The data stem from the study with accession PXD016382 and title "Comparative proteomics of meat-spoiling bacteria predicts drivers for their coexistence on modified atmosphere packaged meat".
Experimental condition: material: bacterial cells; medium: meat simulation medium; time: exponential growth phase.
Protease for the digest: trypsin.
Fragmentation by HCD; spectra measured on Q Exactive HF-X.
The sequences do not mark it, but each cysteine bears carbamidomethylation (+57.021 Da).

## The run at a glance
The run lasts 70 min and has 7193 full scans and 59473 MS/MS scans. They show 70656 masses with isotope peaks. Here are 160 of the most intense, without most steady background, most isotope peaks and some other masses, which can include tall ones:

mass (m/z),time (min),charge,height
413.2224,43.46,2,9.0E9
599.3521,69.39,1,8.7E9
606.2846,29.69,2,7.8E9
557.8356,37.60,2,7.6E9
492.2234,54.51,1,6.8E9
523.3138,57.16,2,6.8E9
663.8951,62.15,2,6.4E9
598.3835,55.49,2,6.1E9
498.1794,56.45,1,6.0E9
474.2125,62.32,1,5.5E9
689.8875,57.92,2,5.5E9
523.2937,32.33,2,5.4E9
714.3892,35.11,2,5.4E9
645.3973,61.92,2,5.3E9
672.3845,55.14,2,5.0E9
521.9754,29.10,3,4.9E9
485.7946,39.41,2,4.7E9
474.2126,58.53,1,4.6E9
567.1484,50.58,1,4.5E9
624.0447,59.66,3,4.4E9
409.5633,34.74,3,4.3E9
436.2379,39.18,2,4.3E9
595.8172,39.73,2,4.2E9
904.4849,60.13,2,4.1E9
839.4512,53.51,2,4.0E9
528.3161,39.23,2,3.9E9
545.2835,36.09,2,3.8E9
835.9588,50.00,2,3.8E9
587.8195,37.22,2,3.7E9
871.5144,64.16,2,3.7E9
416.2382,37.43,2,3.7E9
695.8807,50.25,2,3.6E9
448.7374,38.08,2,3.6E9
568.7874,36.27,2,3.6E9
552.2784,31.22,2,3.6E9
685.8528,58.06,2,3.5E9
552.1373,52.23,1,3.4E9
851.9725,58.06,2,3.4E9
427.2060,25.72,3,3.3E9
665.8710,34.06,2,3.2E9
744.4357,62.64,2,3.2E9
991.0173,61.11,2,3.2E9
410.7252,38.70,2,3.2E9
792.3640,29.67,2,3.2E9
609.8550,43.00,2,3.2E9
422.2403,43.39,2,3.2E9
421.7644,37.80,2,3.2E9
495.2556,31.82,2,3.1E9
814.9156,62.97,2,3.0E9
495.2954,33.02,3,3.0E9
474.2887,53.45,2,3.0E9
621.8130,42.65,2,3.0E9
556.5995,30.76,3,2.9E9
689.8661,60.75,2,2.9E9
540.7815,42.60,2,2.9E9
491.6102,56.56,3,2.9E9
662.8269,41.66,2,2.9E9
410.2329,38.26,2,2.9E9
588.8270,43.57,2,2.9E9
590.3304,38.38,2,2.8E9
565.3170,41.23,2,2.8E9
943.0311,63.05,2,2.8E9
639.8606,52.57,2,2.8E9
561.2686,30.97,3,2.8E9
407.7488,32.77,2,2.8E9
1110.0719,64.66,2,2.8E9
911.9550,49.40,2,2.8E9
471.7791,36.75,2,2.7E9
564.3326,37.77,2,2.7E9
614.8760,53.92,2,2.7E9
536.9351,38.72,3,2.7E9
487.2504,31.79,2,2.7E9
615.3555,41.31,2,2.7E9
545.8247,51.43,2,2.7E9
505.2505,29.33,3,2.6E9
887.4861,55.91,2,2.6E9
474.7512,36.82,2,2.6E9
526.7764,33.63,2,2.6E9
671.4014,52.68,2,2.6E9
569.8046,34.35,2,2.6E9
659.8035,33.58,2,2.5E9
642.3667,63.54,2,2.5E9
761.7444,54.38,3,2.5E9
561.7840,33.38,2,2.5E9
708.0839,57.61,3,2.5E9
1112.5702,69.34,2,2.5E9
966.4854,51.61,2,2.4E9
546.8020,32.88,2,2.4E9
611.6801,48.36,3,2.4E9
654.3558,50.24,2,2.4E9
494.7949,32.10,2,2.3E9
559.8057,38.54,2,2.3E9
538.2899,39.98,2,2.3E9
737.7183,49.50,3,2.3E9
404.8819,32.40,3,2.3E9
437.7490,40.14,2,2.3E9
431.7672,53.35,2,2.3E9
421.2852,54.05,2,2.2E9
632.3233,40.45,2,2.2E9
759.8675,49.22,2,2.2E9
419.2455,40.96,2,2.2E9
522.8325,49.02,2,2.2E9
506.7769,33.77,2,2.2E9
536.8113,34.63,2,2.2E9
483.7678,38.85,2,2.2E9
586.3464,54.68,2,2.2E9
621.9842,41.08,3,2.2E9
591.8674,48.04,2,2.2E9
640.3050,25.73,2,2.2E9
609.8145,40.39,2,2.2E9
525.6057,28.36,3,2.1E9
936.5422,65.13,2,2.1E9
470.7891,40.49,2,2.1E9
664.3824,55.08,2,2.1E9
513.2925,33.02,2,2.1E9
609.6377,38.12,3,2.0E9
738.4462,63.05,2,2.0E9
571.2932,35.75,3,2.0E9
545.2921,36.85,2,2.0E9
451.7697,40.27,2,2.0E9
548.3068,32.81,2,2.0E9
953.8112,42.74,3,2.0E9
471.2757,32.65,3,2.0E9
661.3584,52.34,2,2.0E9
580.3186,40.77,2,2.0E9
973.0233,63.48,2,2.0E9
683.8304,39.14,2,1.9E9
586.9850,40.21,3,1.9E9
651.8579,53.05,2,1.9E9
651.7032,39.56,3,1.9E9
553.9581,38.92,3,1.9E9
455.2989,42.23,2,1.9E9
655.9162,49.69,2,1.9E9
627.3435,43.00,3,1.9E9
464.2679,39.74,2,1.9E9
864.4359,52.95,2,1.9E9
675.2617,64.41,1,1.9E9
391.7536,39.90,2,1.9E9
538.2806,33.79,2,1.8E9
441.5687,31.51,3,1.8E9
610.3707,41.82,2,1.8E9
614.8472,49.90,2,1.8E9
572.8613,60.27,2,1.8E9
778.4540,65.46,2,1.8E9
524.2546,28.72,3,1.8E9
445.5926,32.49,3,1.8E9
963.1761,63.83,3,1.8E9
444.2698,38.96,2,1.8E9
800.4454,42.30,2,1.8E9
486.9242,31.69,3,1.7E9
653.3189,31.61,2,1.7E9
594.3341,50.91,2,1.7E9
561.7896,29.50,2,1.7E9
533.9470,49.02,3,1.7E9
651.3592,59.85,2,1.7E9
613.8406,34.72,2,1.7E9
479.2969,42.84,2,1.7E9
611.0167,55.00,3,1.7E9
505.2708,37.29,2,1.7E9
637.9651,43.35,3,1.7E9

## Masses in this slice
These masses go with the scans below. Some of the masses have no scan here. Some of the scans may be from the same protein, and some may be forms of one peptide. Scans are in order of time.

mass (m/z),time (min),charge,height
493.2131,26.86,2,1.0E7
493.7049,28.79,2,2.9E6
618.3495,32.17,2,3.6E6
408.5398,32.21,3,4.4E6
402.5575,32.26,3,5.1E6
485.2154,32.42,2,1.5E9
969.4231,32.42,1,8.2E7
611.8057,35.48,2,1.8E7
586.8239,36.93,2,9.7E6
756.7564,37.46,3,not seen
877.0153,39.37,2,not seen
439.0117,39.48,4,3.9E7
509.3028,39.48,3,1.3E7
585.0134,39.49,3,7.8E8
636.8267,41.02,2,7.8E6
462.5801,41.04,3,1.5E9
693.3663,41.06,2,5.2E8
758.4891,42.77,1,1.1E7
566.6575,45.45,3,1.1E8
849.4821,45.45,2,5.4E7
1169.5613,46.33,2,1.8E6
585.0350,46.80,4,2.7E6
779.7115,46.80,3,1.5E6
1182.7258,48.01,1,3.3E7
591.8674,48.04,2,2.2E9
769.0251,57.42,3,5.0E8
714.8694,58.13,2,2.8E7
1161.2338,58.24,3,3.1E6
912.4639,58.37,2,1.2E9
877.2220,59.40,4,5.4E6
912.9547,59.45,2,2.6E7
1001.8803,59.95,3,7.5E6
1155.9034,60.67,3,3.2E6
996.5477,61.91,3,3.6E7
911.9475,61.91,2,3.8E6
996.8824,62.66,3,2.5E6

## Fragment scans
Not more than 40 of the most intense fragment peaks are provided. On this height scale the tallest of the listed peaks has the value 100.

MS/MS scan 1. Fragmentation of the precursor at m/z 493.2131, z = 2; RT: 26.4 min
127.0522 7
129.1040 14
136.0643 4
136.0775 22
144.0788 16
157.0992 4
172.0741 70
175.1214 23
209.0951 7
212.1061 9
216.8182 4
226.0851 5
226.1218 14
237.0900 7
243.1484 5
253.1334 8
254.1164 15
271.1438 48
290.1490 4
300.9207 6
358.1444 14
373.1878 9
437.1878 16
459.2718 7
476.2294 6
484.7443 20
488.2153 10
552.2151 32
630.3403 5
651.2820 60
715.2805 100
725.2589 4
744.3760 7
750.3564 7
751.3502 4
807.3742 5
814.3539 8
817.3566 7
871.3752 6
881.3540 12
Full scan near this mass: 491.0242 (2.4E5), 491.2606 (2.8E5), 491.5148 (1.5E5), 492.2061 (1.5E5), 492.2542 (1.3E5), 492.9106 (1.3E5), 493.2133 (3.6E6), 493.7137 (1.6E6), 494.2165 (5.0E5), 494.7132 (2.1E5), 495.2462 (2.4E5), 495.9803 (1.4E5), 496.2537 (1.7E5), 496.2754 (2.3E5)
Explained peaks: 129.10: internal GV-CO, 136.08: immonium Y, 144.08: a2, 157.10: internal GV, 172.07: b2, 175.12: y1, 243.15: a3, 253.13: b3-H2O, 254.12: b3-NH3, 271.14: b3, 290.15: y2, 358.14: y5++, 373.19: y3-CH4SO, 437.19: y3, 488.22: y4-CH4SO, 552.22: y4, 651.28: y5-CH4SO, 715.28: y5, 750.36: y6-CH4SO, 807.37: y7-CH4SO, 814.35: y6, 871.38: y7
Match: NGVYDM[+15.9949]DR - 99%
From: Formate acetyltransferase (pflB, A0A2R8A076)

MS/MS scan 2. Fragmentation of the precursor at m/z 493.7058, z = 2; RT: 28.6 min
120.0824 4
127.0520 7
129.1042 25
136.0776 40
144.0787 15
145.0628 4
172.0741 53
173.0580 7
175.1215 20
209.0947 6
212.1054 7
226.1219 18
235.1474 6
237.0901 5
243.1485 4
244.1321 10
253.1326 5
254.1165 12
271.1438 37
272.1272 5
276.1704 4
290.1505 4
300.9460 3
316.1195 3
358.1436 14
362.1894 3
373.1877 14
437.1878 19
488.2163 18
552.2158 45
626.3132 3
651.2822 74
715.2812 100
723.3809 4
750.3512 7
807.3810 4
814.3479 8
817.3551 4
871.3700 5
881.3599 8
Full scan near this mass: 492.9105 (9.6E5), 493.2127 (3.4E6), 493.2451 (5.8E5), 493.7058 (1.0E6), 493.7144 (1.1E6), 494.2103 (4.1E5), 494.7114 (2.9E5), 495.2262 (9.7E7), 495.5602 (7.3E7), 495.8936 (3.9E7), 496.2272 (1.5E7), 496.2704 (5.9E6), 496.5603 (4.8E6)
Relative to scan 1, this peptide measures about 0.99 Da heavier. Recurring here: scan 1's y1, y2, y3, y4, y5, y5++, y6 and y7. Shifted by that mass: that scan's b2 to 173.06, b3 to 272.13.
Explained peaks: 136.08: immonium Y, 145.06: a2, 173.06: b2, 175.12: y1, 244.13: a3, 254.12: b3-H2O, 272.13: b3, 290.15: y2, 358.14: y5++, 373.19: y3-CH4SO, 437.19: y3, 488.22: y4-CH4SO, 552.22: y4, 651.28: y5-CH4SO, 715.28: y5, 750.35: y6-CH4SO, 814.35: y6, 871.37: y7
Match: N[+0.9840]GVYDM[+15.9949]DR - 95%
From: Formate acetyltransferase (pflB, A0A2R8A076)

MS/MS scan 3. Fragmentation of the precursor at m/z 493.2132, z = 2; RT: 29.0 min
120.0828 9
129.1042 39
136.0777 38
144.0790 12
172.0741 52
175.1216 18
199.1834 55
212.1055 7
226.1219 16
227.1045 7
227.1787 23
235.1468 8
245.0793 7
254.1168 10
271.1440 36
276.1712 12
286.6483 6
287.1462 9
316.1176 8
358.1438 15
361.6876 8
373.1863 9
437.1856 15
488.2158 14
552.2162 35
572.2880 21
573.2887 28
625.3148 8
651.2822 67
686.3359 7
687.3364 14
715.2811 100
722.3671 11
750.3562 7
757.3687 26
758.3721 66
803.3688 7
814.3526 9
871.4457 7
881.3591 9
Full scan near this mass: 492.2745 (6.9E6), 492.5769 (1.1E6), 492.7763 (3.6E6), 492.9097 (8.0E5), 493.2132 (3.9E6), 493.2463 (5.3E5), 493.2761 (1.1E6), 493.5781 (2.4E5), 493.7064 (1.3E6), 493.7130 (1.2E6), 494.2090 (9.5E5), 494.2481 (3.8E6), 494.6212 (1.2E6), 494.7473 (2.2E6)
Same precursor as scan 1, but 3 min later. Recurring here: scan 1's b2, b3, y1, y3, y4, y5, y5++ and y6.
Explained peaks: 136.08: immonium Y, 144.08: a2, 172.07: b2, 175.12: y1, 254.12: b3-NH3, 271.14: b3, 358.14: y5++, 373.19: y3-CH4SO, 437.19: y3, 488.22: y4-CH4SO, 552.22: y4, 651.28: y5-CH4SO, 715.28: y5, 750.36: y6-CH4SO, 814.35: y6
Match: NGVYDM[+15.9949]DR - 99%
From: Formate acetyltransferase (pflB, A0A2R8A076)

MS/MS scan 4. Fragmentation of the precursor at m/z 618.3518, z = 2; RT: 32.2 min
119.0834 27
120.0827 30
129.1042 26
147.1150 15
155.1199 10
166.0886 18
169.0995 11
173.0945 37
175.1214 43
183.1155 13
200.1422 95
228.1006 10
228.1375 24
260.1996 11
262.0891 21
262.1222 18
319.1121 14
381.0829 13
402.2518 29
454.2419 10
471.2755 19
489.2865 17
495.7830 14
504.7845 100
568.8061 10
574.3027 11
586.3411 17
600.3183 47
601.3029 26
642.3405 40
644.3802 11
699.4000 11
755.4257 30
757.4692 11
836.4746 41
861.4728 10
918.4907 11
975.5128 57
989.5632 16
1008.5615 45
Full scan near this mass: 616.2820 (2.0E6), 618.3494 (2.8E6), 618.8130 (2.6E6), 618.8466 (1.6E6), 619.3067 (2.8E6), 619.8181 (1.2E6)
Explained peaks: no ion series assigned
Match: unidentified

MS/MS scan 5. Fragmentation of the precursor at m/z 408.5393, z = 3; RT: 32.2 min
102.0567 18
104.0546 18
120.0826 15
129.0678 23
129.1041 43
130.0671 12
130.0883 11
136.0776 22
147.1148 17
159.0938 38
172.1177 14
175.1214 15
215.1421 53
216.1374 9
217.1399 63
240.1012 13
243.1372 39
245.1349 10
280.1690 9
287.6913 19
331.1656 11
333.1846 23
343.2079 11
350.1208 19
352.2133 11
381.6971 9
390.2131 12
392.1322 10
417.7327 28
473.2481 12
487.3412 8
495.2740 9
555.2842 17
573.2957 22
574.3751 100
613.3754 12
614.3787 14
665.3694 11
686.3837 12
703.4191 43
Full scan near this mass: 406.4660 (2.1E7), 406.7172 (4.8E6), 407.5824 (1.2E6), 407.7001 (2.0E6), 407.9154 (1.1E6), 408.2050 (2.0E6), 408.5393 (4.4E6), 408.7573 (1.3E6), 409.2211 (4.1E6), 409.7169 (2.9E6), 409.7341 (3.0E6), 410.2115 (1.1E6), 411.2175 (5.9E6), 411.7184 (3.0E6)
Explained peaks: 102.06: a1, 120.08: immonium F, 130.07: y2-NH3++, 130.09: y1-NH3, 147.11: y1, 159.09: immonium W, 240.10: b2-H2O, 333.18: y6++, 381.70: y7-NH3++, 390.21: y7++, 665.37: y6
Match: EQWNGFKGEK at M+1 - 45%
From: Formate acetyltransferase (pflB, A0A2R8A076), if the peptide is right

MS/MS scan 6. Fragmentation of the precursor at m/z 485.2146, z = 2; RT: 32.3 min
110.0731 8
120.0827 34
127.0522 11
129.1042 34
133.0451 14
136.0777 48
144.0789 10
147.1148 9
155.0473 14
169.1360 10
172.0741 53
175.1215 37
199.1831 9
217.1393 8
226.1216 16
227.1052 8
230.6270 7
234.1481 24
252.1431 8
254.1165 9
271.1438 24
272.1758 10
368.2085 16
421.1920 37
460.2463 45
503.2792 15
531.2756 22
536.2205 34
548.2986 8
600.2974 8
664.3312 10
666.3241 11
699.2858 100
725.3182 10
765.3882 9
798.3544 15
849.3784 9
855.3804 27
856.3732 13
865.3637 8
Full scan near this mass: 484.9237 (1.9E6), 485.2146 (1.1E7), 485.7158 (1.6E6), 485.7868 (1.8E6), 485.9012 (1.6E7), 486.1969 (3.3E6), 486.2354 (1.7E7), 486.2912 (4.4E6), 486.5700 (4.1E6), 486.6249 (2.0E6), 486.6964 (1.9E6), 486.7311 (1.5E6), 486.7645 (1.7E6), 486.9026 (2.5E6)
Compared with scan 1, the neutral mass is about 16.00 Da lighter. Shared peaks include scan 1's b2, b3 and y1. Moved by the same mass: scan 1's y3 to 421.19, y4 to 536.22, y5 to 699.29, y6 to 798.35, y7 to 855.38.
Explained peaks: 136.08: immonium Y, 144.08: a2, 155.05: b2-NH3, 172.07: b2, 175.12: y1, 254.12: b3-NH3, 271.14: b3, 421.19: y3, 536.22: y4, 699.29: y5, 798.35: y6, 855.38: y7
Match: NGVYDMDR - 99%
From: Formate acetyltransferase (pflB, A0A2R8A076)

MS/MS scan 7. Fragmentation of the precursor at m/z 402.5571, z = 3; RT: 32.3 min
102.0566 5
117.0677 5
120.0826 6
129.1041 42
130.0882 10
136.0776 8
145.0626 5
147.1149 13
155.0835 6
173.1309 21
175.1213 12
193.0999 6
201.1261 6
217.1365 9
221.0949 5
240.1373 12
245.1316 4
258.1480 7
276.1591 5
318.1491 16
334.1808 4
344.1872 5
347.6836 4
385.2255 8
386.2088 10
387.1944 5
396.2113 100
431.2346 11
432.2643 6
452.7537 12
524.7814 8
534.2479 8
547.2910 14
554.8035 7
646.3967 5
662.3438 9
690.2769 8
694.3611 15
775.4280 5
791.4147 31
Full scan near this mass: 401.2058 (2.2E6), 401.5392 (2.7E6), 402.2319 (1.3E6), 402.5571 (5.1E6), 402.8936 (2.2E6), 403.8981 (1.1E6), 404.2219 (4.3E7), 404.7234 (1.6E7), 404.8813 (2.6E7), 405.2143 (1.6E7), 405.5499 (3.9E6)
Explained peaks: 102.06: immonium E, 129.10: y1-H2O, 130.09: y1-NH3, 136.08: immonium Y, 147.11: y1, 155.08: b2, 258.15: y2-H2O, 276.16: y2, 318.15: b3, 334.18: internal GYL, 387.19: y3-H2O, 431.23: b4, 534.25: y4, 554.80: y9++, 662.34: y5, 775.43: y6
Match: PGYLIKEEEK - 99%
From: Formate acetyltransferase (pflB, A0A2R8A076)

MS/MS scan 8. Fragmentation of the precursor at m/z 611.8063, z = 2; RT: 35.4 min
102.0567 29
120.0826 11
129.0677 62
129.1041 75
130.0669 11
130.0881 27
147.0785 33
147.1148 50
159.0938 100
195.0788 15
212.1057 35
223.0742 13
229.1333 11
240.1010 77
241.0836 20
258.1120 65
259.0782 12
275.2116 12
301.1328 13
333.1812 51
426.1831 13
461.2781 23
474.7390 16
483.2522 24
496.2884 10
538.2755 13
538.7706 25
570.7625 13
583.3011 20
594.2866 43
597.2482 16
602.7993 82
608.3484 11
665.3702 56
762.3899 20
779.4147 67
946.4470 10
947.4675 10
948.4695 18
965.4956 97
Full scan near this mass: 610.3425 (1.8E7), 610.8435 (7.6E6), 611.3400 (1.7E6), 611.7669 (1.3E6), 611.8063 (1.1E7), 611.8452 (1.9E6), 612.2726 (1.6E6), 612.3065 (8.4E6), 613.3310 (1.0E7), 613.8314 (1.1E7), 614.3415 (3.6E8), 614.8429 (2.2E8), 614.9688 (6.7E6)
Explained peaks: 102.06: a1, 120.08: immonium F, 129.10: y1-H2O, 130.09: y1-NH3, 147.11: y1, 159.09: immonium W, 240.10: b2-H2O, 241.08: b2-NH3, 258.11: b2, 301.13: internal WN, 333.18: y3, 426.18: b3-H2O, 461.28: y4, 474.74: y8-NH3++, 483.25: y8++, 538.28: y9-H2O++, 538.77: y9-NH3++, 597.25: b5-H2O, 602.80: parent-H2O++, 608.35: y5, 665.37: y6, 762.39: y7-NH3, 779.41: y7, 948.47: y8-NH3, 965.50: y8
Match: EQWNGFKGEK - 99%
From: Formate acetyltransferase (pflB, A0A2R8A076)

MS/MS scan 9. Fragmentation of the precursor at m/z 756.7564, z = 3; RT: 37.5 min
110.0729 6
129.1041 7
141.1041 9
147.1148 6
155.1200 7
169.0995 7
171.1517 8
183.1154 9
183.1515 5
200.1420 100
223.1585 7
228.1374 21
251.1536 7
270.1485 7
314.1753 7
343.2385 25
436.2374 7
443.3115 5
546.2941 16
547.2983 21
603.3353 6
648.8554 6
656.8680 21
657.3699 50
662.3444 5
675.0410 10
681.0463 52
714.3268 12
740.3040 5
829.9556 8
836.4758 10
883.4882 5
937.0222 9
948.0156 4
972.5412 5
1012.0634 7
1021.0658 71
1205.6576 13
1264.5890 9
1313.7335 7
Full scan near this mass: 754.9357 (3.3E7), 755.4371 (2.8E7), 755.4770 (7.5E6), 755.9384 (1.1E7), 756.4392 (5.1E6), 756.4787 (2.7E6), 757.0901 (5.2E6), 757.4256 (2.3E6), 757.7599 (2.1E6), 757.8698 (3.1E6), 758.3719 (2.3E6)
Explained peaks: 110.07: immonium H, 129.10: y1-H2O, 141.10: internal PA-CO, 147.11: y1, 169.10: internal PA, 200.14: a2, 228.14: b2, 270.15: internal PAT, 546.29: y9-NH3++, 603.34: y10++, 662.34: y5, 681.05: y18+++, 829.96: y14++, 937.02: y16++, 972.54: y17++, 1012.06: y18-H2O++, 1021.07: y18++, 1205.66: y10
Match: NIPATITSHKPGYLIKEEEK - 90%
From: Formate acetyltransferase (pflB, A0A2R8A076)

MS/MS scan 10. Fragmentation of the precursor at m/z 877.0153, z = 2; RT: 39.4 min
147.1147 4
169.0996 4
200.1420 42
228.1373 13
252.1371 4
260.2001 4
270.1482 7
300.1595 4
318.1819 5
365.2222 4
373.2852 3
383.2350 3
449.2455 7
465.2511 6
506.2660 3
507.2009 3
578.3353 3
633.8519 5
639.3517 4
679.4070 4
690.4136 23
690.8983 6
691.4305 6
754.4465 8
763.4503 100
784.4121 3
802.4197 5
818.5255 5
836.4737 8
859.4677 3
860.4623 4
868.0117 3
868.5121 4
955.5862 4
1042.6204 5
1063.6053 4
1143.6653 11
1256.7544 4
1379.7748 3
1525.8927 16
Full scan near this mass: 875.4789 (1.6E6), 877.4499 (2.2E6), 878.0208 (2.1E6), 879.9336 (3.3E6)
Against scan 9, this peptide measures about 515.23 Da lighter. Shared peaks include that scan's b2 and y1. Moved by the same mass, divided by the ion's charge: scan 9's y16++ to 679.41 (y12++ here), y18++ to 763.45 (y14++ here).
Explained peaks: 147.11: y1, 169.10: internal PA, 200.14: a2, 228.14: b2, 252.14: internal PAT-H2O, 260.20: y2, 270.15: internal PAT, 373.29: y3, 383.24: internal IPAT, 679.41: y12++, 754.45: y14-H2O++, 763.45: y14++, 818.53: y7, 868.01: parent-H2O++, 868.51: parent-H2O++ 13C, 955.59: y8, 1042.62: y9, 1063.61: b10, 1143.67: y10, 1256.75: y11, 1525.89: y14
Match: NIPATITSHKPGYLIK - 99%
From: Formate acetyltransferase (pflB, A0A2R8A076)

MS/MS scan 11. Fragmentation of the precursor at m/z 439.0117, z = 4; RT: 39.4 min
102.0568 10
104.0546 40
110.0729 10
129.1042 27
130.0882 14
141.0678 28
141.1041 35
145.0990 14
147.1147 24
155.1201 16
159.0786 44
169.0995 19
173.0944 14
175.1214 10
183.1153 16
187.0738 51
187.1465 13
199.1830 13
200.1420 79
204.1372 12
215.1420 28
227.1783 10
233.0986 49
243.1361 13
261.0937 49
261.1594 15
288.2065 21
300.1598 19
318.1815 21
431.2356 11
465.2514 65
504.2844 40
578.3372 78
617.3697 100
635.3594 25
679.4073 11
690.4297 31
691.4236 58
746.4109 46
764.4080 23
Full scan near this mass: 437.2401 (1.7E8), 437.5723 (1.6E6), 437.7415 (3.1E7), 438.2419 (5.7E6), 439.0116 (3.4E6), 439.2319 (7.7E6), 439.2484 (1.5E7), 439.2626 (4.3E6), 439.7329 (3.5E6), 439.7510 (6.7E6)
Against scan 9, the neutral mass is about 515.23 Da lighter. Shared peaks include scan 9's y1. Shifted by that mass, divided by the ion's charge: scan 9's y10 to 690.43 (y6 here), y16++ to 679.41 (y12++ here).
Explained peaks: 110.07: immonium H, 130.09: y1-NH3, 147.11: y1, 187.15: y3++, 200.14: a2, 679.41: y12++, 690.43: y6
Match: NIPATITSHKPGYLIK - 90%
From: Formate acetyltransferase (pflB, A0A2R8A076)

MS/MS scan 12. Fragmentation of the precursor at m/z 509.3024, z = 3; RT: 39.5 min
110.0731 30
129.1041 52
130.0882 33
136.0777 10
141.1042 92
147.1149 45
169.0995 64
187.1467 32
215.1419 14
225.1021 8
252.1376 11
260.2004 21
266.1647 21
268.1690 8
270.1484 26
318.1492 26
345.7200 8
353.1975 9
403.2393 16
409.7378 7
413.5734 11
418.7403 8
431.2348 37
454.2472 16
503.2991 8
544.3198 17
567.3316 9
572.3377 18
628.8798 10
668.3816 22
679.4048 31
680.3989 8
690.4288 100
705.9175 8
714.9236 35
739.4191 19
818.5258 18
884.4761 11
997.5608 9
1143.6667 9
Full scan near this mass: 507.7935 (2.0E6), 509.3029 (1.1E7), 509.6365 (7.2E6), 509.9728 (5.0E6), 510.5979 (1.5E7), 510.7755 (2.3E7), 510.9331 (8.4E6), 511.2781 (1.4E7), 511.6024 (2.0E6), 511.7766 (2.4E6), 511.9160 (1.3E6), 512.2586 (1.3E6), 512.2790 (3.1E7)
Against scan 10, this peptide measures about 227.13 Da lighter. Shared peaks include scan 10's y1, y2, y7, y10 and y12++.
Explained peaks: 110.07: immonium H, 129.10: y1-H2O, 130.09: y1-NH3, 136.08: immonium Y, 141.10: a2, 147.11: y1, 169.10: b2, 187.15: y3++, 215.14: internal TI, 225.10: internal SH, 252.14: b3-H2O, 260.20: y2, 266.16: internal HK, 270.15: b3, 318.15: internal PGY, 345.72: y6++, 353.20: internal SHK, 409.74: b8-H2O++, 418.74: b8++, 431.23: internal PGYL, 454.25: internal TSHK, 503.30: parent-H2O+++, 544.32: internal PGYLI, 572.34: y10++, 628.88: y11++, 679.40: y12++, 690.43: y6, 705.92: y13-H2O++, 714.92: y13++, 818.53: y7, 1143.67: y10
Match: PATITSHKPGYLIK - 99%
From: Formate acetyltransferase (pflB, A0A2R8A076)

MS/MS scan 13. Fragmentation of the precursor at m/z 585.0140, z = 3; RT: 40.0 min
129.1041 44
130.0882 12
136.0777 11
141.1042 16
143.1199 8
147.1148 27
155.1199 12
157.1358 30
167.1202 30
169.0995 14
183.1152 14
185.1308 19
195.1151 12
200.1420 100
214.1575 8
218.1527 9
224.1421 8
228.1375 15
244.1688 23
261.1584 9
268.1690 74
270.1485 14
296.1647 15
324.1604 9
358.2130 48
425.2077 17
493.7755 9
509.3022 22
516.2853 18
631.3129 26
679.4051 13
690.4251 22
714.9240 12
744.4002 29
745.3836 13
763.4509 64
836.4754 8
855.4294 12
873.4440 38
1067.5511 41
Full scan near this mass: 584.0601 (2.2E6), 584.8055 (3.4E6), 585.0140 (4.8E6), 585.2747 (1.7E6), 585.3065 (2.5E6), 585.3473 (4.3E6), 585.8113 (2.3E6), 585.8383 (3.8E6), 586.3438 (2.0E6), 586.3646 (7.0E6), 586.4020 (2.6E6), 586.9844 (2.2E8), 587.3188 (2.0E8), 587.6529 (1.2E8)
Same neutral mass as scan 11, at another charge. The peaks in common include scan 11's y1, y6 and y12++.
Explained peaks: 129.10: y1-H2O, 130.09: y1-NH3, 136.08: immonium Y, 147.11: y1, 200.14: a2, 228.14: b2, 270.15: internal PAT, 509.30: y14+++, 679.41: y12++, 690.43: y6, 714.92: y13++, 763.45: y14++
Match: NIPATITSHKPGYLIK - 90%
From: Formate acetyltransferase (pflB, A0A2R8A076)

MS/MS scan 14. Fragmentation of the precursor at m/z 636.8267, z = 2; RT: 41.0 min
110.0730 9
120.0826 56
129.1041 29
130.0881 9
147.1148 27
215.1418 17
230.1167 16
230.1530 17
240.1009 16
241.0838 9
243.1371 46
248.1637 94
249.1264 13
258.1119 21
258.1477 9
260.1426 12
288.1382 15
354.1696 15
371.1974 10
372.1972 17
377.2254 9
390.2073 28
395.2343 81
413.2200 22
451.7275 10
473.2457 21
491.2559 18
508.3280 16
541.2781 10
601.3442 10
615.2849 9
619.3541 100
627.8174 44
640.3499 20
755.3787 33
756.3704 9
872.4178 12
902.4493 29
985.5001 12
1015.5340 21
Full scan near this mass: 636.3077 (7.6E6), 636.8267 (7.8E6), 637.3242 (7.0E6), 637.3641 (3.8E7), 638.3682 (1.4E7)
Explained peaks: 110.07: immonium H, 120.08: immonium F, 129.10: y1-H2O, 130.09: y1-NH3, 147.11: y1, 215.14: internal EL-CO, 230.12: a2, 240.10: b2-H2O, 241.08: b2-NH3, 243.14: internal EL, 258.11: b2, 258.15: y2-H2O, 354.17: b3-NH3, 371.20: b3, 372.20: internal ELF-H2O, 390.21: internal ELF, 413.22: y3, 451.73: y7++, 541.28: y4, 615.28: b5-H2O, 627.82: parent-H2O++, 640.35: y5, 755.38: y6, 902.45: y7, 1015.53: y8
Match: QELFDVQHEK - 99%
From: Formate acetyltransferase (pflB, A0A2R8A076)

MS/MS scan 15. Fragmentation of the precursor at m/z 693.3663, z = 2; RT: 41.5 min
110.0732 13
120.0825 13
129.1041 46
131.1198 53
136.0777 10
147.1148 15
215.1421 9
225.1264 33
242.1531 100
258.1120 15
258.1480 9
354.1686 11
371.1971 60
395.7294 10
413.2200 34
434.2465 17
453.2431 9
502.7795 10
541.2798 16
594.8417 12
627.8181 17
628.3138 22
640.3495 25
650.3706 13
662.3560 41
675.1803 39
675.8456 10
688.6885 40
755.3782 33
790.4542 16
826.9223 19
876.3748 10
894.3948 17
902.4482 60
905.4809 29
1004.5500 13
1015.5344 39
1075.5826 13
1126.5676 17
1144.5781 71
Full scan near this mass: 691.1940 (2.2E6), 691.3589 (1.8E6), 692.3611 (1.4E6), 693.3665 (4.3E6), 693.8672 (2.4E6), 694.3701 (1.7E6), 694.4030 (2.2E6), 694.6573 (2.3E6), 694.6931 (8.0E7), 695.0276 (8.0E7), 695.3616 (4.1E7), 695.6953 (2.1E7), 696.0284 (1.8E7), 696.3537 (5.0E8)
Against scan 14, the neutral mass is about 113.08 Da heavier. Shared peaks include scan 14's y1, y3, y4, y5, y6, y7 and y8. Shifted by that mass: that scan's b2 to 371.20 (b3 here).
Explained peaks: 110.07: immonium H, 120.08: immonium F, 129.10: y1-H2O, 147.11: y1, 225.13: b2-NH3, 242.15: b2, 258.11: internal QE, 258.15: y2-H2O, 354.17: b3-NH3, 371.20: b3, 413.22: y3, 541.28: y4, 627.82: y10-H2O++, 628.31: y10-NH3++, 640.35: y5, 755.38: y6, 902.45: y7, 1015.53: y8, 1126.57: y9-H2O, 1144.58: y9
Match: LQELFDVQHEK - 99%
From: Formate acetyltransferase (pflB, A0A2R8A076)

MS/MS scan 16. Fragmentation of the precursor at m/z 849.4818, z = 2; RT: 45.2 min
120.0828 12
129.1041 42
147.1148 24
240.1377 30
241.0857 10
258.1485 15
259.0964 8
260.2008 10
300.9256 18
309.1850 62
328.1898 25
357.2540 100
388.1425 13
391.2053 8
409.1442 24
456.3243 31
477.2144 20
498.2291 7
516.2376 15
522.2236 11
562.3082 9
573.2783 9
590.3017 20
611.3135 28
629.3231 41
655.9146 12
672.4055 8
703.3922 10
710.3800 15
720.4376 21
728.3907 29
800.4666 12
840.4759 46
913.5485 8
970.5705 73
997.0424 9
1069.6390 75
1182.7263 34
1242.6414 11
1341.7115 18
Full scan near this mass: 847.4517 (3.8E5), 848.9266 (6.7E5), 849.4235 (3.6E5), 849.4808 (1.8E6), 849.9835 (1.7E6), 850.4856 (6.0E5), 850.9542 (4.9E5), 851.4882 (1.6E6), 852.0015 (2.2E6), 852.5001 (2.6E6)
Explained peaks: 129.10: y1-H2O, 147.11: y1, 240.14: internal EK-H2O, 241.09: b2-H2O, 258.15: internal EK, 259.10: b2, 260.20: y2, 357.25: y3, 388.14: b3, 456.32: y4, 498.23: b4-H2O, 516.24: b4, 611.31: b5-H2O, 629.32: b5, 655.91: y12++, 672.41: y6, 710.38: b6-H2O, 720.44: y13++, 728.39: b6, 800.47: y7, 840.48: parent-H2O++, 913.55: y8, 970.57: y9, 1069.64: y10, 1182.73: y11, 1242.64: b11, 1341.71: b12
Match: EEEKIVGLQTDVPLK - 99%
From: Formate acetyltransferase (pflB, A0A2R8A076)

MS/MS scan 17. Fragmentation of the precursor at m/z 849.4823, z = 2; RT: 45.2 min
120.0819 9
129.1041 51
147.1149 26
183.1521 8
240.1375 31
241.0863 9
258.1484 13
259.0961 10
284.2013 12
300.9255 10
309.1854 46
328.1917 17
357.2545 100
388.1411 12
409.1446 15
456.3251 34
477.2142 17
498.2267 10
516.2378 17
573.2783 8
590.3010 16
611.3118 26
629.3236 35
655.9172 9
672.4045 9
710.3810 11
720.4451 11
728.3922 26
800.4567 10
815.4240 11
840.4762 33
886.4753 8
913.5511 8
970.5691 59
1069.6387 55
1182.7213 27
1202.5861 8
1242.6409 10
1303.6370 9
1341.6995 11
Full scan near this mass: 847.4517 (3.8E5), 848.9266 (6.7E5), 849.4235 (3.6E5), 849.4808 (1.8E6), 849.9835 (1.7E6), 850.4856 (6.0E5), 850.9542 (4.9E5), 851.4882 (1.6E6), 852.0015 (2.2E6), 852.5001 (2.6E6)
The same precursor as scan 16 and at about the same time. Recurring here: that scan's y6, y7, y8, y9, y10, y11, y12++ and y13++.
Explained peaks: 129.10: y1-H2O, 147.11: y1, 240.14: internal EK-H2O, 241.09: b2-H2O, 258.15: internal EK, 259.10: b2, 357.25: y3, 388.14: b3, 456.33: y4, 498.23: b4-H2O, 516.24: b4, 611.31: b5-H2O, 629.32: b5, 655.92: y12++, 672.40: y6, 710.38: b6-H2O, 720.45: y13++, 728.39: b6, 800.46: y7, 840.48: parent-H2O++, 913.55: y8, 970.57: y9, 1069.64: y10, 1182.72: y11, 1242.64: b11, 1341.70: b12
Match: EEEKIVGLQTDVPLK - 99%
From: Formate acetyltransferase (pflB, A0A2R8A076)

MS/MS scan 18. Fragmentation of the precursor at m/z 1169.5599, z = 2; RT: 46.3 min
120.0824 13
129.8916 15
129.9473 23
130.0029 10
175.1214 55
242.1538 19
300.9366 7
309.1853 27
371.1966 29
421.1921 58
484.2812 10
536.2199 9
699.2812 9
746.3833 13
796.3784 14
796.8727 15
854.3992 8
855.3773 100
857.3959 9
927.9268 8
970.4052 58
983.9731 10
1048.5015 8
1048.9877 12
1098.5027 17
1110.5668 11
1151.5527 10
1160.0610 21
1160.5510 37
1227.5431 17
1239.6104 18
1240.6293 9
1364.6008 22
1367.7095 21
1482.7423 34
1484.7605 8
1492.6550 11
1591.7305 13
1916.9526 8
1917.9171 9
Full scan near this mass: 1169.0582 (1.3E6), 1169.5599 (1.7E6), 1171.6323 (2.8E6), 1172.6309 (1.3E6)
Explained peaks: 120.08: immonium F, 175.12: y1, 242.15: b2, 371.20: b3, 421.19: y3, 484.28: b4, 536.22: y4, 699.28: y5, 746.38: b6, 796.38: y13++, 796.87: y13++ 13C, 855.38: y7, 970.41: y8, 983.97: y16++, 1048.50: y17++, 1098.50: y9, 1110.57: b9, 1160.06: parent-H2O++, 1160.55: parent-NH3++, 1227.54: y10, 1239.61: b10, 1364.60: y11, 1367.71: b11, 1482.74: b12, 1492.66: y12, 1591.73: y13, 1916.95: b16
Match: LQELFDVQHEKN[+0.9840]GVYDMDR at M+1 - 90%
From: Formate acetyltransferase (pflB, A0A2R8A076)

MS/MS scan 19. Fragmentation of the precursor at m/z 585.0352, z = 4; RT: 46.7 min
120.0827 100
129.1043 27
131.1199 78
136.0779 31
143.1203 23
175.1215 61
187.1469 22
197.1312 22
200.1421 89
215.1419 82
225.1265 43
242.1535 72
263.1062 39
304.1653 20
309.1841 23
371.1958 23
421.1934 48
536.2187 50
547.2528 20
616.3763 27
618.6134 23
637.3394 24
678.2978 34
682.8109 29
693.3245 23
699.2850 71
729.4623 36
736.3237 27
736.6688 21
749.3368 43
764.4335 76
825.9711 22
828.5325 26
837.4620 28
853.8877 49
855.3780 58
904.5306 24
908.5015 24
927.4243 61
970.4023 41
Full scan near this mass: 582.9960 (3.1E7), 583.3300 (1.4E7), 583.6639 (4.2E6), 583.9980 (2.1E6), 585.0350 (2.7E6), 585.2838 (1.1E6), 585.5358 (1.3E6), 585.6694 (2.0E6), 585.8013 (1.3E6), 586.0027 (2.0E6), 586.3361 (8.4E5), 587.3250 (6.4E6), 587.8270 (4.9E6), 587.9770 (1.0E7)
Compared with scan 6, the neutral mass is about 1367.70 Da heavier. Recurring here: that scan's y1, y3, y4, y5 and y7.
Explained peaks: 120.08: immonium F, 136.08: immonium Y, 175.12: y1, 225.13: b2-NH3, 242.15: b2, 263.11: internal FD, 371.20: b3, 421.19: y3, 536.22: y4, 618.61: y15+++, 682.81: y11++, 699.29: y5, 853.89: y14++, 855.38: y7, 927.42: y15++, 970.40: y8
Match: LQELFDVQHEKN[+0.9840]GVYDMDR - 99%
From: Formate acetyltransferase (pflB, A0A2R8A076)

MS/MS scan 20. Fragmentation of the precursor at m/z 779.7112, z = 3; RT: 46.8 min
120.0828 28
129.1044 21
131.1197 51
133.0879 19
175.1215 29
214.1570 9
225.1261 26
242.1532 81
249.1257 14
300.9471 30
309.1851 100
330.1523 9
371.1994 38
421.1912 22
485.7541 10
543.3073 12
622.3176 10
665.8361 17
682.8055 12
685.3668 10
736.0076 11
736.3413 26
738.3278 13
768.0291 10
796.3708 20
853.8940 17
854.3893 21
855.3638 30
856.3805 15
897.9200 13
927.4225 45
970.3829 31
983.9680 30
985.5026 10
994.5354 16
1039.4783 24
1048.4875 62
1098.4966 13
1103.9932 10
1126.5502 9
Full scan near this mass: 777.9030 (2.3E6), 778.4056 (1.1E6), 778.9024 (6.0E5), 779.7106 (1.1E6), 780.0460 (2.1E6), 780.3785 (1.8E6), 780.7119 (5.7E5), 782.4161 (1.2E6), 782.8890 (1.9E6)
The same neutral mass as scan 19, in a different charge state and at about the same time. The peaks in common include scan 19's b2, b3, y1, y3, y11++, y14++ and y15++.
Explained peaks: 120.08: immonium F, 175.12: y1, 214.16: a2, 225.13: b2-NH3, 242.15: b2, 371.20: b3, 421.19: y3, 682.81: y11++, 738.33: y12-NH3++, 796.37: y13++, 853.89: y14++, 854.39: y14++ 13C, 927.42: y15++, 983.97: y16++, 1039.48: y17-H2O++, 1048.49: y17++, 1098.50: y9, 1103.99: y18-NH3++
Match: LQELFDVQHEKN[+0.9840]GVYDMDR - 98%
From: Formate acetyltransferase (pflB, A0A2R8A076)

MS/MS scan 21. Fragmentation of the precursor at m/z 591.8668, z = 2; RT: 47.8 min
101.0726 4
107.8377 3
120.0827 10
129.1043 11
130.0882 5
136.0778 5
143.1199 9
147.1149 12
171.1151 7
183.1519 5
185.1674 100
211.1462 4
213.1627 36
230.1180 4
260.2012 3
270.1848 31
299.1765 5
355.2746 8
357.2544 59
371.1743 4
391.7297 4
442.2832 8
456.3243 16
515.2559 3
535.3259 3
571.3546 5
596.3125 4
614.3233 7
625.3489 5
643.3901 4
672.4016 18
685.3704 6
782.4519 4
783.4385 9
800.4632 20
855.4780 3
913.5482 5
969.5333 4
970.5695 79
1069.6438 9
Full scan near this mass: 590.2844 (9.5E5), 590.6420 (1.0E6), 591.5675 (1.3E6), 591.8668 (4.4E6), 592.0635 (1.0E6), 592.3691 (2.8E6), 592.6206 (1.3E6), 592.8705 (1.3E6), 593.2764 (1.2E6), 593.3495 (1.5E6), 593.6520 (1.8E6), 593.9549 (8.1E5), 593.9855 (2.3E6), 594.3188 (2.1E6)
Relative to scan 16, the neutral mass is about 515.23 Da lighter. Shared peaks include scan 16's y2, y3, y4, y6, y7, y8, y9 and y10. Moved by the same mass: scan 16's b6 to 213.16 (b2 here).
Explained peaks: 101.07: immonium Q, 129.10: y1-H2O, 130.09: y1-NH3, 143.12: internal GL-CO, 147.11: y1, 171.12: internal GL, 183.15: internal PL-CO, 185.17: a2, 211.15: internal PL, 213.16: b2, 230.12: internal QT, 260.20: y2, 270.18: b3, 299.18: internal GLQ, 357.25: y3, 391.73: y7-H2O++, 456.32: y4, 535.33: y10++, 571.35: y5, 672.40: y6, 782.45: y7-H2O, 783.44: y7-NH3, 800.46: y7, 913.55: y8, 970.57: y9, 1069.64: y10
Match: IVGLQTDVPLK - 99%
From: Formate acetyltransferase (pflB, A0A2R8A076)

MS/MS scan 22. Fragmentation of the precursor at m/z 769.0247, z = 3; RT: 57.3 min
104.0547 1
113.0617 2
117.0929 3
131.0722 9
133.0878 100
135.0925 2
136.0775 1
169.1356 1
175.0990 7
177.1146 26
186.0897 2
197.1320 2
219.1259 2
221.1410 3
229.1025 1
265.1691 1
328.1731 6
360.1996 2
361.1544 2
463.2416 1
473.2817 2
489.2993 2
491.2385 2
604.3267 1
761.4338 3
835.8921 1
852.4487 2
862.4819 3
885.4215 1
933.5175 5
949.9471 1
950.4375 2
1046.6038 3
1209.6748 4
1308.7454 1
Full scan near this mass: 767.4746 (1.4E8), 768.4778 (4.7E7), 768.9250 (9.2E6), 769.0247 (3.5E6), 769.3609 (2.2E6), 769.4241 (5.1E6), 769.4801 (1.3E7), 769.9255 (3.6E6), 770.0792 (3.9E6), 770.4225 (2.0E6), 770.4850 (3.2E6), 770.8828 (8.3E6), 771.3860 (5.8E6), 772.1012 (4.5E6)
Explained peaks: 104.05: immonium M, 136.08: immonium Y, 186.09: b2, 489.30: y3, 604.33: y4, 835.89: y13++, 852.45: y6, 885.42: y14++, 949.95: y15++
Match: ANGYEVDDEMTNIFTDWRK at M+1 - 90%
From: Formate acetyltransferase (pflB, A0A2R8A076)

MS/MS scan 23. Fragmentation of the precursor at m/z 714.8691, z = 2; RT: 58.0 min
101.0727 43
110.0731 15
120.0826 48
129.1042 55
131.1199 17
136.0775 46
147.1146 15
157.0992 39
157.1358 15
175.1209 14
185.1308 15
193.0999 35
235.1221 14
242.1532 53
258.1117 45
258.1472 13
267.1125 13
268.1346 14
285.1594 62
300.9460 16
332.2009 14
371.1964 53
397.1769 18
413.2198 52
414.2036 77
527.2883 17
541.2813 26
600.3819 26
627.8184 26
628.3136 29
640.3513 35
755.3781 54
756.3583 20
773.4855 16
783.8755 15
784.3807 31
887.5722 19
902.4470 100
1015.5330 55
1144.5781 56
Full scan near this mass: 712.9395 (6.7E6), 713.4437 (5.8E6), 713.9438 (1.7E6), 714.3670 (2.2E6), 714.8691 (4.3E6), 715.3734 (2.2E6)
Relative to scan 15, the neutral mass is about 43.01 Da heavier. Recurring here: scan 15's y1, y3, y4, y5, y6, y7, y8 and y9. Shifted by that mass: scan 15's b2 to 285.16, b3 to 414.20.
Explained peaks: 101.07: immonium Q, 110.07: immonium H, 120.08: immonium F, 129.10: a1, 147.11: y1, 157.10: b1, 258.11: internal QE, 258.15: y2-H2O, 267.11: internal HE, 268.13: b2-NH3, 285.16: b2, 371.20: internal QEL, 397.18: b3-NH3, 413.22: y3, 414.20: b3, 527.29: b4, 541.28: y4, 627.82: y10-H2O++, 628.31: y10-NH3++, 640.35: y5, 755.38: y6, 902.45: y7, 1015.53: y8, 1144.58: y9
Match: [+43.0058]-LQELFDVQHEK - 85%
From: Formate acetyltransferase (pflB, A0A2R8A076)

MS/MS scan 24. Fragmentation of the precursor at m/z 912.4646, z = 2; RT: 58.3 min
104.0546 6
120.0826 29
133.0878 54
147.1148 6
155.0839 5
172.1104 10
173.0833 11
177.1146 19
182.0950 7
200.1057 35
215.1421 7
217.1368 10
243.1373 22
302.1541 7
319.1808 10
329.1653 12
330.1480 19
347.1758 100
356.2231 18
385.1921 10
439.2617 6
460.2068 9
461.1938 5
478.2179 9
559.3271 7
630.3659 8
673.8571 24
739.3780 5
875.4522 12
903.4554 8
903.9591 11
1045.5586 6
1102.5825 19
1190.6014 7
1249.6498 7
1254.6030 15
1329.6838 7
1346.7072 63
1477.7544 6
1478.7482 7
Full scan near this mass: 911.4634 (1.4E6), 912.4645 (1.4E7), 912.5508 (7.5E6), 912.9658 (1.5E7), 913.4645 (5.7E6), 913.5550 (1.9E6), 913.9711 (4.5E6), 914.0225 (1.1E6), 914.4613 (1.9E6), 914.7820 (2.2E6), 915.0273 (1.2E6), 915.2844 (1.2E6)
Explained peaks: 104.05: immonium M, 120.08: immonium F, 147.11: y1, 172.11: a2, 182.10: b2-H2O, 200.11: b2, 302.15: internal PFG, 319.18: a3, 329.17: b3-H2O, 330.15: b3-NH3, 347.18: b3, 460.21: b4-H2O, 461.19: b4-NH3, 478.22: b4, 559.33: y5, 630.37: y6, 673.86: y13++, 739.38: y14++, 875.45: y8, 903.46: parent-H2O++, 903.96: parent-H2O++ 13C, 1045.56: y10, 1102.58: y11, 1249.65: y12, 1329.68: y13-NH3, 1346.71: y13, 1477.75: y14, 1478.75: y14 13C
Match: QAFMPFGGINMANNALK - 99%
From: Formate acetyltransferase (pflB, A0A2R8A076)

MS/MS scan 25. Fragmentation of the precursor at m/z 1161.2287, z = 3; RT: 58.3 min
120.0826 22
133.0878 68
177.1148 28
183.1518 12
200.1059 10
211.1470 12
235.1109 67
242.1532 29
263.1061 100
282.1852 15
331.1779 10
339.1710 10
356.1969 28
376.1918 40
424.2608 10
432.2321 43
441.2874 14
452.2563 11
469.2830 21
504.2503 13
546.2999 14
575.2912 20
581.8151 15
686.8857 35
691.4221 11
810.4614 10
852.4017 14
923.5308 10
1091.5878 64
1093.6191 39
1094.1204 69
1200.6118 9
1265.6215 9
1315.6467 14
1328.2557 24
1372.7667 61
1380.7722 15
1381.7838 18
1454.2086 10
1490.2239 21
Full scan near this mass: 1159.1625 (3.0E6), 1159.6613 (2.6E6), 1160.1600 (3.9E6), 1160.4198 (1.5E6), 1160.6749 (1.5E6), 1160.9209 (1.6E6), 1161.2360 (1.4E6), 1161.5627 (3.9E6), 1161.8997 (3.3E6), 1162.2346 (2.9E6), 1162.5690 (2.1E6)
Explained peaks: 120.08: immonium F, 183.15: internal PI-CO, 200.11: internal QA, 211.15: internal PI, 235.11: a2, 242.15: internal IQ, 263.11: b2, 282.19: internal PIA, 376.19: b3, 432.23: y3-H2O, 504.25: b4, 546.30: y9++, 575.29: b5, 581.82: y10++, 686.89: y12++, 691.42: y5, 852.40: b7, 1091.59: y9, 1315.65: y23++, 1372.77: y12, 1454.21: y25++
Match: DFIQANYTEYTGDDSFLEPIAPSTDKLW[+15.9949]TK - 40%
From: Formate acetyltransferase (pflB, A0A2R8A076), if the peptide is right

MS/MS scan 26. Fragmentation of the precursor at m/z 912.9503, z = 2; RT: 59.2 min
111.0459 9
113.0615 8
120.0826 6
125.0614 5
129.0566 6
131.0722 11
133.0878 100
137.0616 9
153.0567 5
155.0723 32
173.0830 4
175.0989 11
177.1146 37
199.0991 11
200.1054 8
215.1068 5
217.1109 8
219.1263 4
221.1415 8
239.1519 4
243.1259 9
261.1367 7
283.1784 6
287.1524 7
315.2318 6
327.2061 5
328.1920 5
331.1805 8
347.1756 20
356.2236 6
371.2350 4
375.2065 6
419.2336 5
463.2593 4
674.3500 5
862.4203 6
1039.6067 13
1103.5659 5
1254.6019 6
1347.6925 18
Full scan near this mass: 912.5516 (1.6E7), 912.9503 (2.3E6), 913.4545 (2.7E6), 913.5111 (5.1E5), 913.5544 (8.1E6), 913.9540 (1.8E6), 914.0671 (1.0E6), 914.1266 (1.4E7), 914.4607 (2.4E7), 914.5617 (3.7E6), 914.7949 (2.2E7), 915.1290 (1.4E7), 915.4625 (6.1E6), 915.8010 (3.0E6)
Explained peaks: 120.08: immonium F, 200.11: b2, 347.18: b3, 674.35: y13++, 1103.57: y11, 1347.69: y13
Match: QAFMPFGGIN[+0.9840]MANNALK - 20% / QAFMPFGGINMANN[+0.9840]ALK - 15% / QAFMPFGGINMAN[+0.9840]NALK - 15%
Localization is not certain.
From: Formate acetyltransferase (pflB, A0A2R8A076), if the peptide is right

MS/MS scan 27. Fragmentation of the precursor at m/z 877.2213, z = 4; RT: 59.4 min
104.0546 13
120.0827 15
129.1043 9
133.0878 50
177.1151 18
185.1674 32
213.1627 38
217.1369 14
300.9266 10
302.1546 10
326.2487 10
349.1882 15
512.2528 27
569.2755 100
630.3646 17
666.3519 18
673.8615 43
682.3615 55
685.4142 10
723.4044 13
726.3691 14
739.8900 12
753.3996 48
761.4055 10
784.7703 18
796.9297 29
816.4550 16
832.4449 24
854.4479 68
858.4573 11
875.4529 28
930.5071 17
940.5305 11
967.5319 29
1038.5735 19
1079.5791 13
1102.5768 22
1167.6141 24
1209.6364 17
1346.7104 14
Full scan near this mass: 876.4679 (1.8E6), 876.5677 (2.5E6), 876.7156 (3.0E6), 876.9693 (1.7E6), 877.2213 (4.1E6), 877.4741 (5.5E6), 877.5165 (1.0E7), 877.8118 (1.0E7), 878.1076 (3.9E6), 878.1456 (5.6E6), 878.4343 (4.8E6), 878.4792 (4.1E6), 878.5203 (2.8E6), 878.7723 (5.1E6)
Explained peaks: 104.05: immonium M, 120.08: immonium F, 129.10: y1-H2O, 630.36: y6, 673.86: y13++, 761.41: y7, 875.45: y8, 1102.58: y11, 1346.71: y13
Match: EEEKIVGLQTDVPLKQAFMPFGGINMANNALK at M+3 - 40% / EEEKIVGLQ[+0.9840]TDVPLKQAFMPFGGINMANNALK at M+2 - 10% / EEEKIVGLQTDVPLKQ[+0.9840]AFMPFGGINMANNALK at M+2 - 10%
Either deamidation, or the instrument picked a heavier isotope.
From: Formate acetyltransferase (pflB, A0A2R8A076), if the peptide is right

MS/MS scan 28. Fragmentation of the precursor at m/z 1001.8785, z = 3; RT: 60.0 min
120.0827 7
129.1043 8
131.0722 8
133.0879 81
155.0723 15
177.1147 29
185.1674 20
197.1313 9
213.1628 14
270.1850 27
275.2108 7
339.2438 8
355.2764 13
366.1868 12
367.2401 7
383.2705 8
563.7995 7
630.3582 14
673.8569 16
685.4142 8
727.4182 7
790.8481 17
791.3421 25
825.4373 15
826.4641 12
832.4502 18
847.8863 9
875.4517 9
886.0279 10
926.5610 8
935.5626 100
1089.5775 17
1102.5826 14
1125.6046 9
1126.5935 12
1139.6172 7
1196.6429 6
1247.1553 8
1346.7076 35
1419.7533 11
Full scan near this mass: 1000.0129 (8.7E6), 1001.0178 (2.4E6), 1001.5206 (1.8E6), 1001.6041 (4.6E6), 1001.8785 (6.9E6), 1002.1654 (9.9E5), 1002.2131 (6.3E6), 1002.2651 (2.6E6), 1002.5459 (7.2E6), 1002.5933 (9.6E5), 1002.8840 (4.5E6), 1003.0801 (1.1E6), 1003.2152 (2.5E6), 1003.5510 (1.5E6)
Against scan 24, the neutral mass is about 1179.70 Da heavier. The peaks in common include that scan's y8, y11, y13 and y13++.
Explained peaks: 120.08: immonium F, 129.10: y1-H2O, 185.17: a2, 213.16: b2, 270.19: b3, 339.24: internal PLK, 355.28: a4, 383.27: b4, 673.86: y13++, 685.41: internal PLKQAF, 875.45: y8, 1089.58: y20++, 1102.58: y11, 1247.16: y23++, 1346.71: y13
Match: IVGLQTDVPLKQAFM[+15.9949]PFGGINMANNALK - 90%
From: Formate acetyltransferase (pflB, A0A2R8A076)

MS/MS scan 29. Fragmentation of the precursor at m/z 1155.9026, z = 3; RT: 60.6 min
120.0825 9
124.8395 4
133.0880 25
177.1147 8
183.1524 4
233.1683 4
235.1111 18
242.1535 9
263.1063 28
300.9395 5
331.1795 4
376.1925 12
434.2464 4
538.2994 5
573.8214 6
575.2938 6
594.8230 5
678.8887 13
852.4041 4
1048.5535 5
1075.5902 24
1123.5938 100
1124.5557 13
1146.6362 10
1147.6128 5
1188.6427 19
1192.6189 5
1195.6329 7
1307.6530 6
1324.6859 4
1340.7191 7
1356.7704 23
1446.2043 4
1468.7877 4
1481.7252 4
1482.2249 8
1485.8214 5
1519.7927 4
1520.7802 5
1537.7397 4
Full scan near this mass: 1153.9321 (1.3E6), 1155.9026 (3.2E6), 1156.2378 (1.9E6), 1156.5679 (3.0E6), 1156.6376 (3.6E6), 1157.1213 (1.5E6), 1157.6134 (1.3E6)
Explained peaks: 120.08: immonium F, 235.11: a2, 242.15: internal IQ, 263.11: b2, 376.19: b3, 434.25: y3, 538.30: y9++, 573.82: y10++, 575.29: b5, 678.89: y12++, 852.40: b7, 1075.59: y9, 1146.64: y10, 1192.62: y21++, 1307.65: y23++, 1356.77: y12, 1446.20: y25++, 1468.79: y13-NH3, 1481.73: y26++, 1482.22: y26++ 13C, 1485.82: y13
Match: DFIQANYTEYTGDDSFLEPIAPSTDKLWTK - 90%
From: Formate acetyltransferase (pflB, A0A2R8A076)

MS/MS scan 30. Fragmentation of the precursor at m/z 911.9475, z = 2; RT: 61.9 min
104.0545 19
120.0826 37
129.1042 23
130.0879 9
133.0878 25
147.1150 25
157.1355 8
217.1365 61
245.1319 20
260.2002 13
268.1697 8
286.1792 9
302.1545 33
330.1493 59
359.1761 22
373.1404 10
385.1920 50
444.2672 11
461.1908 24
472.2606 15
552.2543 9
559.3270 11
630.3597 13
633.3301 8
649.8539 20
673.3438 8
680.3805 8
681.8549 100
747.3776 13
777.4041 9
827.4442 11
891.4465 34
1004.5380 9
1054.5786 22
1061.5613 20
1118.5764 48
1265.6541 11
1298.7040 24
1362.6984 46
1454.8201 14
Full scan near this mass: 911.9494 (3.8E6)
Compared with scan 24, this peptide measures about 1.03 Da lighter. Recurring here: scan 24's y1, y5 and y6.
Explained peaks: 104.05: immonium M, 120.08: immonium F, 129.10: y1-H2O, 130.09: y1-NH3, 147.12: y1, 217.14: internal PF-CO, 245.13: internal PF, 260.20: y2, 302.15: a3, 330.15: b3, 359.18: internal PFGG, 461.19: b4, 472.26: internal PFGGI, 559.33: y5, 630.36: y6, 633.33: y12++, 649.85: y13-CH4SO++, 673.34: y13-NH3++, 681.85: y13++, 747.38: y14++, 777.40: y7, 827.44: y8-CH4SO, 891.45: y8, 1004.54: y9, 1054.58: y11-CH4SO, 1061.56: y10, 1118.58: y11, 1265.65: y12, 1298.70: y13-CH4SO, 1362.70: y13
Match: [-17.0265]-QAFMPFGGINM[+15.9949]ANNALK - 99%
From: Formate acetyltransferase (pflB, A0A2R8A076)

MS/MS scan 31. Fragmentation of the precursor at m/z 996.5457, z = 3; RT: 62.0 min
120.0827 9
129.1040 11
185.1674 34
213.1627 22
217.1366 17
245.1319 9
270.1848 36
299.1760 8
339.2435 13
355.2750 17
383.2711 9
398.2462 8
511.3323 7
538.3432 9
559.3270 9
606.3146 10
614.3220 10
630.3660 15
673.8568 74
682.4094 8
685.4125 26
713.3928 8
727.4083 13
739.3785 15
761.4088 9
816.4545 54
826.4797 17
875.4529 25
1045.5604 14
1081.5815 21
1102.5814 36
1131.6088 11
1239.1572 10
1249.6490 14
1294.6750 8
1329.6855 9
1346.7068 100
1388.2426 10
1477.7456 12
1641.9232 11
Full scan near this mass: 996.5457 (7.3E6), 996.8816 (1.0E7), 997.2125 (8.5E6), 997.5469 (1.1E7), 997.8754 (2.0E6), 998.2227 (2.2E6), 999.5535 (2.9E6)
Compared with scan 28, the neutral mass is about 16.00 Da lighter. The peaks in common include scan 28's b2, b3, b4, y8, y11, y13 and y13++. Moved by the same mass, divided by the ion's charge: that scan's y20++ to 1081.58, y23++ to 1239.16.
Explained peaks: 120.08: immonium F, 129.10: y1-H2O, 185.17: a2, 213.16: b2, 217.14: internal PF-CO, 245.13: internal PF, 270.18: b3, 299.18: internal GLQ, 339.24: internal PLK, 355.28: a4, 383.27: b4, 398.25: internal VGLQ, 511.33: b5, 538.34: internal PLKQA, 559.33: y5, 630.37: y6, 673.86: y13++, 682.41: b13++, 685.41: internal PLKQAF, 727.41: b7, 739.38: y14++, 761.41: y7, 826.48: b8, 875.45: y8, 1045.56: y10, 1081.58: y20++, 1102.58: y11, 1239.16: y23++, 1249.65: y12, 1294.68: y24-NH3++, 1329.69: y13-NH3, 1346.71: y13, 1388.24: y26++, 1477.75: y14, 1641.92: b15
Match: IVGLQTDVPLKQAFMPFGGINMANNALK - 99%
From: Formate acetyltransferase (pflB, A0A2R8A076)

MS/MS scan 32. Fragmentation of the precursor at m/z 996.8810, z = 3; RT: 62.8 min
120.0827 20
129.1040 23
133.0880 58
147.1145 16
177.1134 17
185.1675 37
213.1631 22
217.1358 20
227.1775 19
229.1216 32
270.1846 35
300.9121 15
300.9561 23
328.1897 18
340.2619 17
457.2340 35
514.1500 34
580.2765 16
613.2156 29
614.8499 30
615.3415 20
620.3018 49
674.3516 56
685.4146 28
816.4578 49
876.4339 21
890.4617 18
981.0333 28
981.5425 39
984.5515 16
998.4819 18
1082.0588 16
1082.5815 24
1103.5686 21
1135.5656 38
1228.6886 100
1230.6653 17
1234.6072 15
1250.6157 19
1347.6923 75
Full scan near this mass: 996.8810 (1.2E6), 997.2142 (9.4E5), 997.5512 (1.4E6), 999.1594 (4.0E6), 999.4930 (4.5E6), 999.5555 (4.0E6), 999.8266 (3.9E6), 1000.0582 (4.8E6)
Explained peaks: 120.08: immonium F, 129.10: y1-H2O, 147.11: y1, 185.17: a2, 213.16: b2, 270.18: b3, 674.35: y13++, 685.41: internal PLKQAF, 876.43: y8, 1082.06: y20++, 1103.57: y11, 1250.62: y12, 1347.69: y13
Match: IVGLQTDVPLKQAFMPFGGIN[+0.9840]MANNALK - 30% / IVGLQTDVPLKQAFMPFGGINMANN[+0.9840]ALK - 30% / IVGLQTDVPLKQAFMPFGGINMAN[+0.9840]NALK - 25%
Localization is not certain.
From: Formate acetyltransferase (pflB, A0A2R8A076)

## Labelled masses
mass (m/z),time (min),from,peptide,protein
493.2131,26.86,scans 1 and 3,NGVYDM[+15.9949]DR,pflB
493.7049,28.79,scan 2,N[+0.9840]GVYDM[+15.9949]DR,pflB
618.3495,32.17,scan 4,unknown,-
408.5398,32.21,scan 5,EQWNGFKGEK at M+1 (only a guess),"pflB, if the peptide is right"
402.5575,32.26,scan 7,PGYLIKEEEK,pflB
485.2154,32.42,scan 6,NGVYDMDR,pflB
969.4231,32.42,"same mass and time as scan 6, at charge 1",NGVYDMDR,pflB
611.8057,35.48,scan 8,EQWNGFKGEK,pflB
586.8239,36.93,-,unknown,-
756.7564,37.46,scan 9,NIPATITSHKPGYLIKEEEK,pflB
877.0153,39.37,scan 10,NIPATITSHKPGYLIK,pflB
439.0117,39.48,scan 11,NIPATITSHKPGYLIK,pflB
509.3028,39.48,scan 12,PATITSHKPGYLIK,pflB
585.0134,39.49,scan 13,NIPATITSHKPGYLIK,pflB
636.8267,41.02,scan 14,QELFDVQHEK,pflB
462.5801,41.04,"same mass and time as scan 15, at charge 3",LQELFDVQHEK,pflB
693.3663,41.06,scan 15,LQELFDVQHEK,pflB
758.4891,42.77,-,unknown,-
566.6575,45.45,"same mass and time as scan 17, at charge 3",EEEKIVGLQTDVPLK,pflB
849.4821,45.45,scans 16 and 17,EEEKIVGLQTDVPLK,pflB
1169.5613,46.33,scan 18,LQELFDVQHEKN[+0.9840]GVYDMDR at M+1,pflB
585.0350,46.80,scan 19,LQELFDVQHEKN[+0.9840]GVYDMDR,pflB
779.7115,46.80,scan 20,LQELFDVQHEKN[+0.9840]GVYDMDR,pflB
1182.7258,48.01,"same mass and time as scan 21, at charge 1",IVGLQTDVPLK,pflB
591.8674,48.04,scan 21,IVGLQTDVPLK,pflB
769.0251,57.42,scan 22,ANGYEVDDEMTNIFTDWRK at M+1,pflB
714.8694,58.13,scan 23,[+43.0058]-LQELFDVQHEK,pflB
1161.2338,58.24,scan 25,DFIQANYTEYTGDDSFLEPIAPSTDKLW[+15.9949]TK (only a guess),"pflB, if the peptide is right"
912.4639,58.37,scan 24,QAFMPFGGINMANNALK,pflB
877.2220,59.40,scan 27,EEEKIVGLQTDVPLKQAFMPFGGINMANNALK at M+3 (only a guess),"pflB, if the peptide is right"
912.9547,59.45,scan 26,QAFMPFGGIN[+0.9840]MANNALK (only a guess),"pflB, if the peptide is right"
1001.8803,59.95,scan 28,IVGLQTDVPLKQAFM[+15.9949]PFGGINMANNALK,pflB
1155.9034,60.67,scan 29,DFIQANYTEYTGDDSFLEPIAPSTDKLWTK,pflB
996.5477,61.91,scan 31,IVGLQTDVPLKQAFMPFGGINMANNALK,pflB
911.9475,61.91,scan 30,[-17.0265]-QAFMPFGGINM[+15.9949]ANNALK,pflB
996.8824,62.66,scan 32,IVGLQTDVPLKQAFMPFGGIN[+0.9840]MANNALK (site uncertain),pflB

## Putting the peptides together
- Scans 1, 2, 3, 6, 7, 8, 9, 10, 11, 12, 13, 14, 15, 16, 17, 18, 19, 20, 21, 22, 23, 24, 28, 29, 30, 31 and 32: 15 peptides of Formate acetyltransferase (pflB, A0A2R8A076). These scans cover residues 2-11 and 20-135 of its 748 residues. Scans 5, 25, 26 and 27 may belong here too.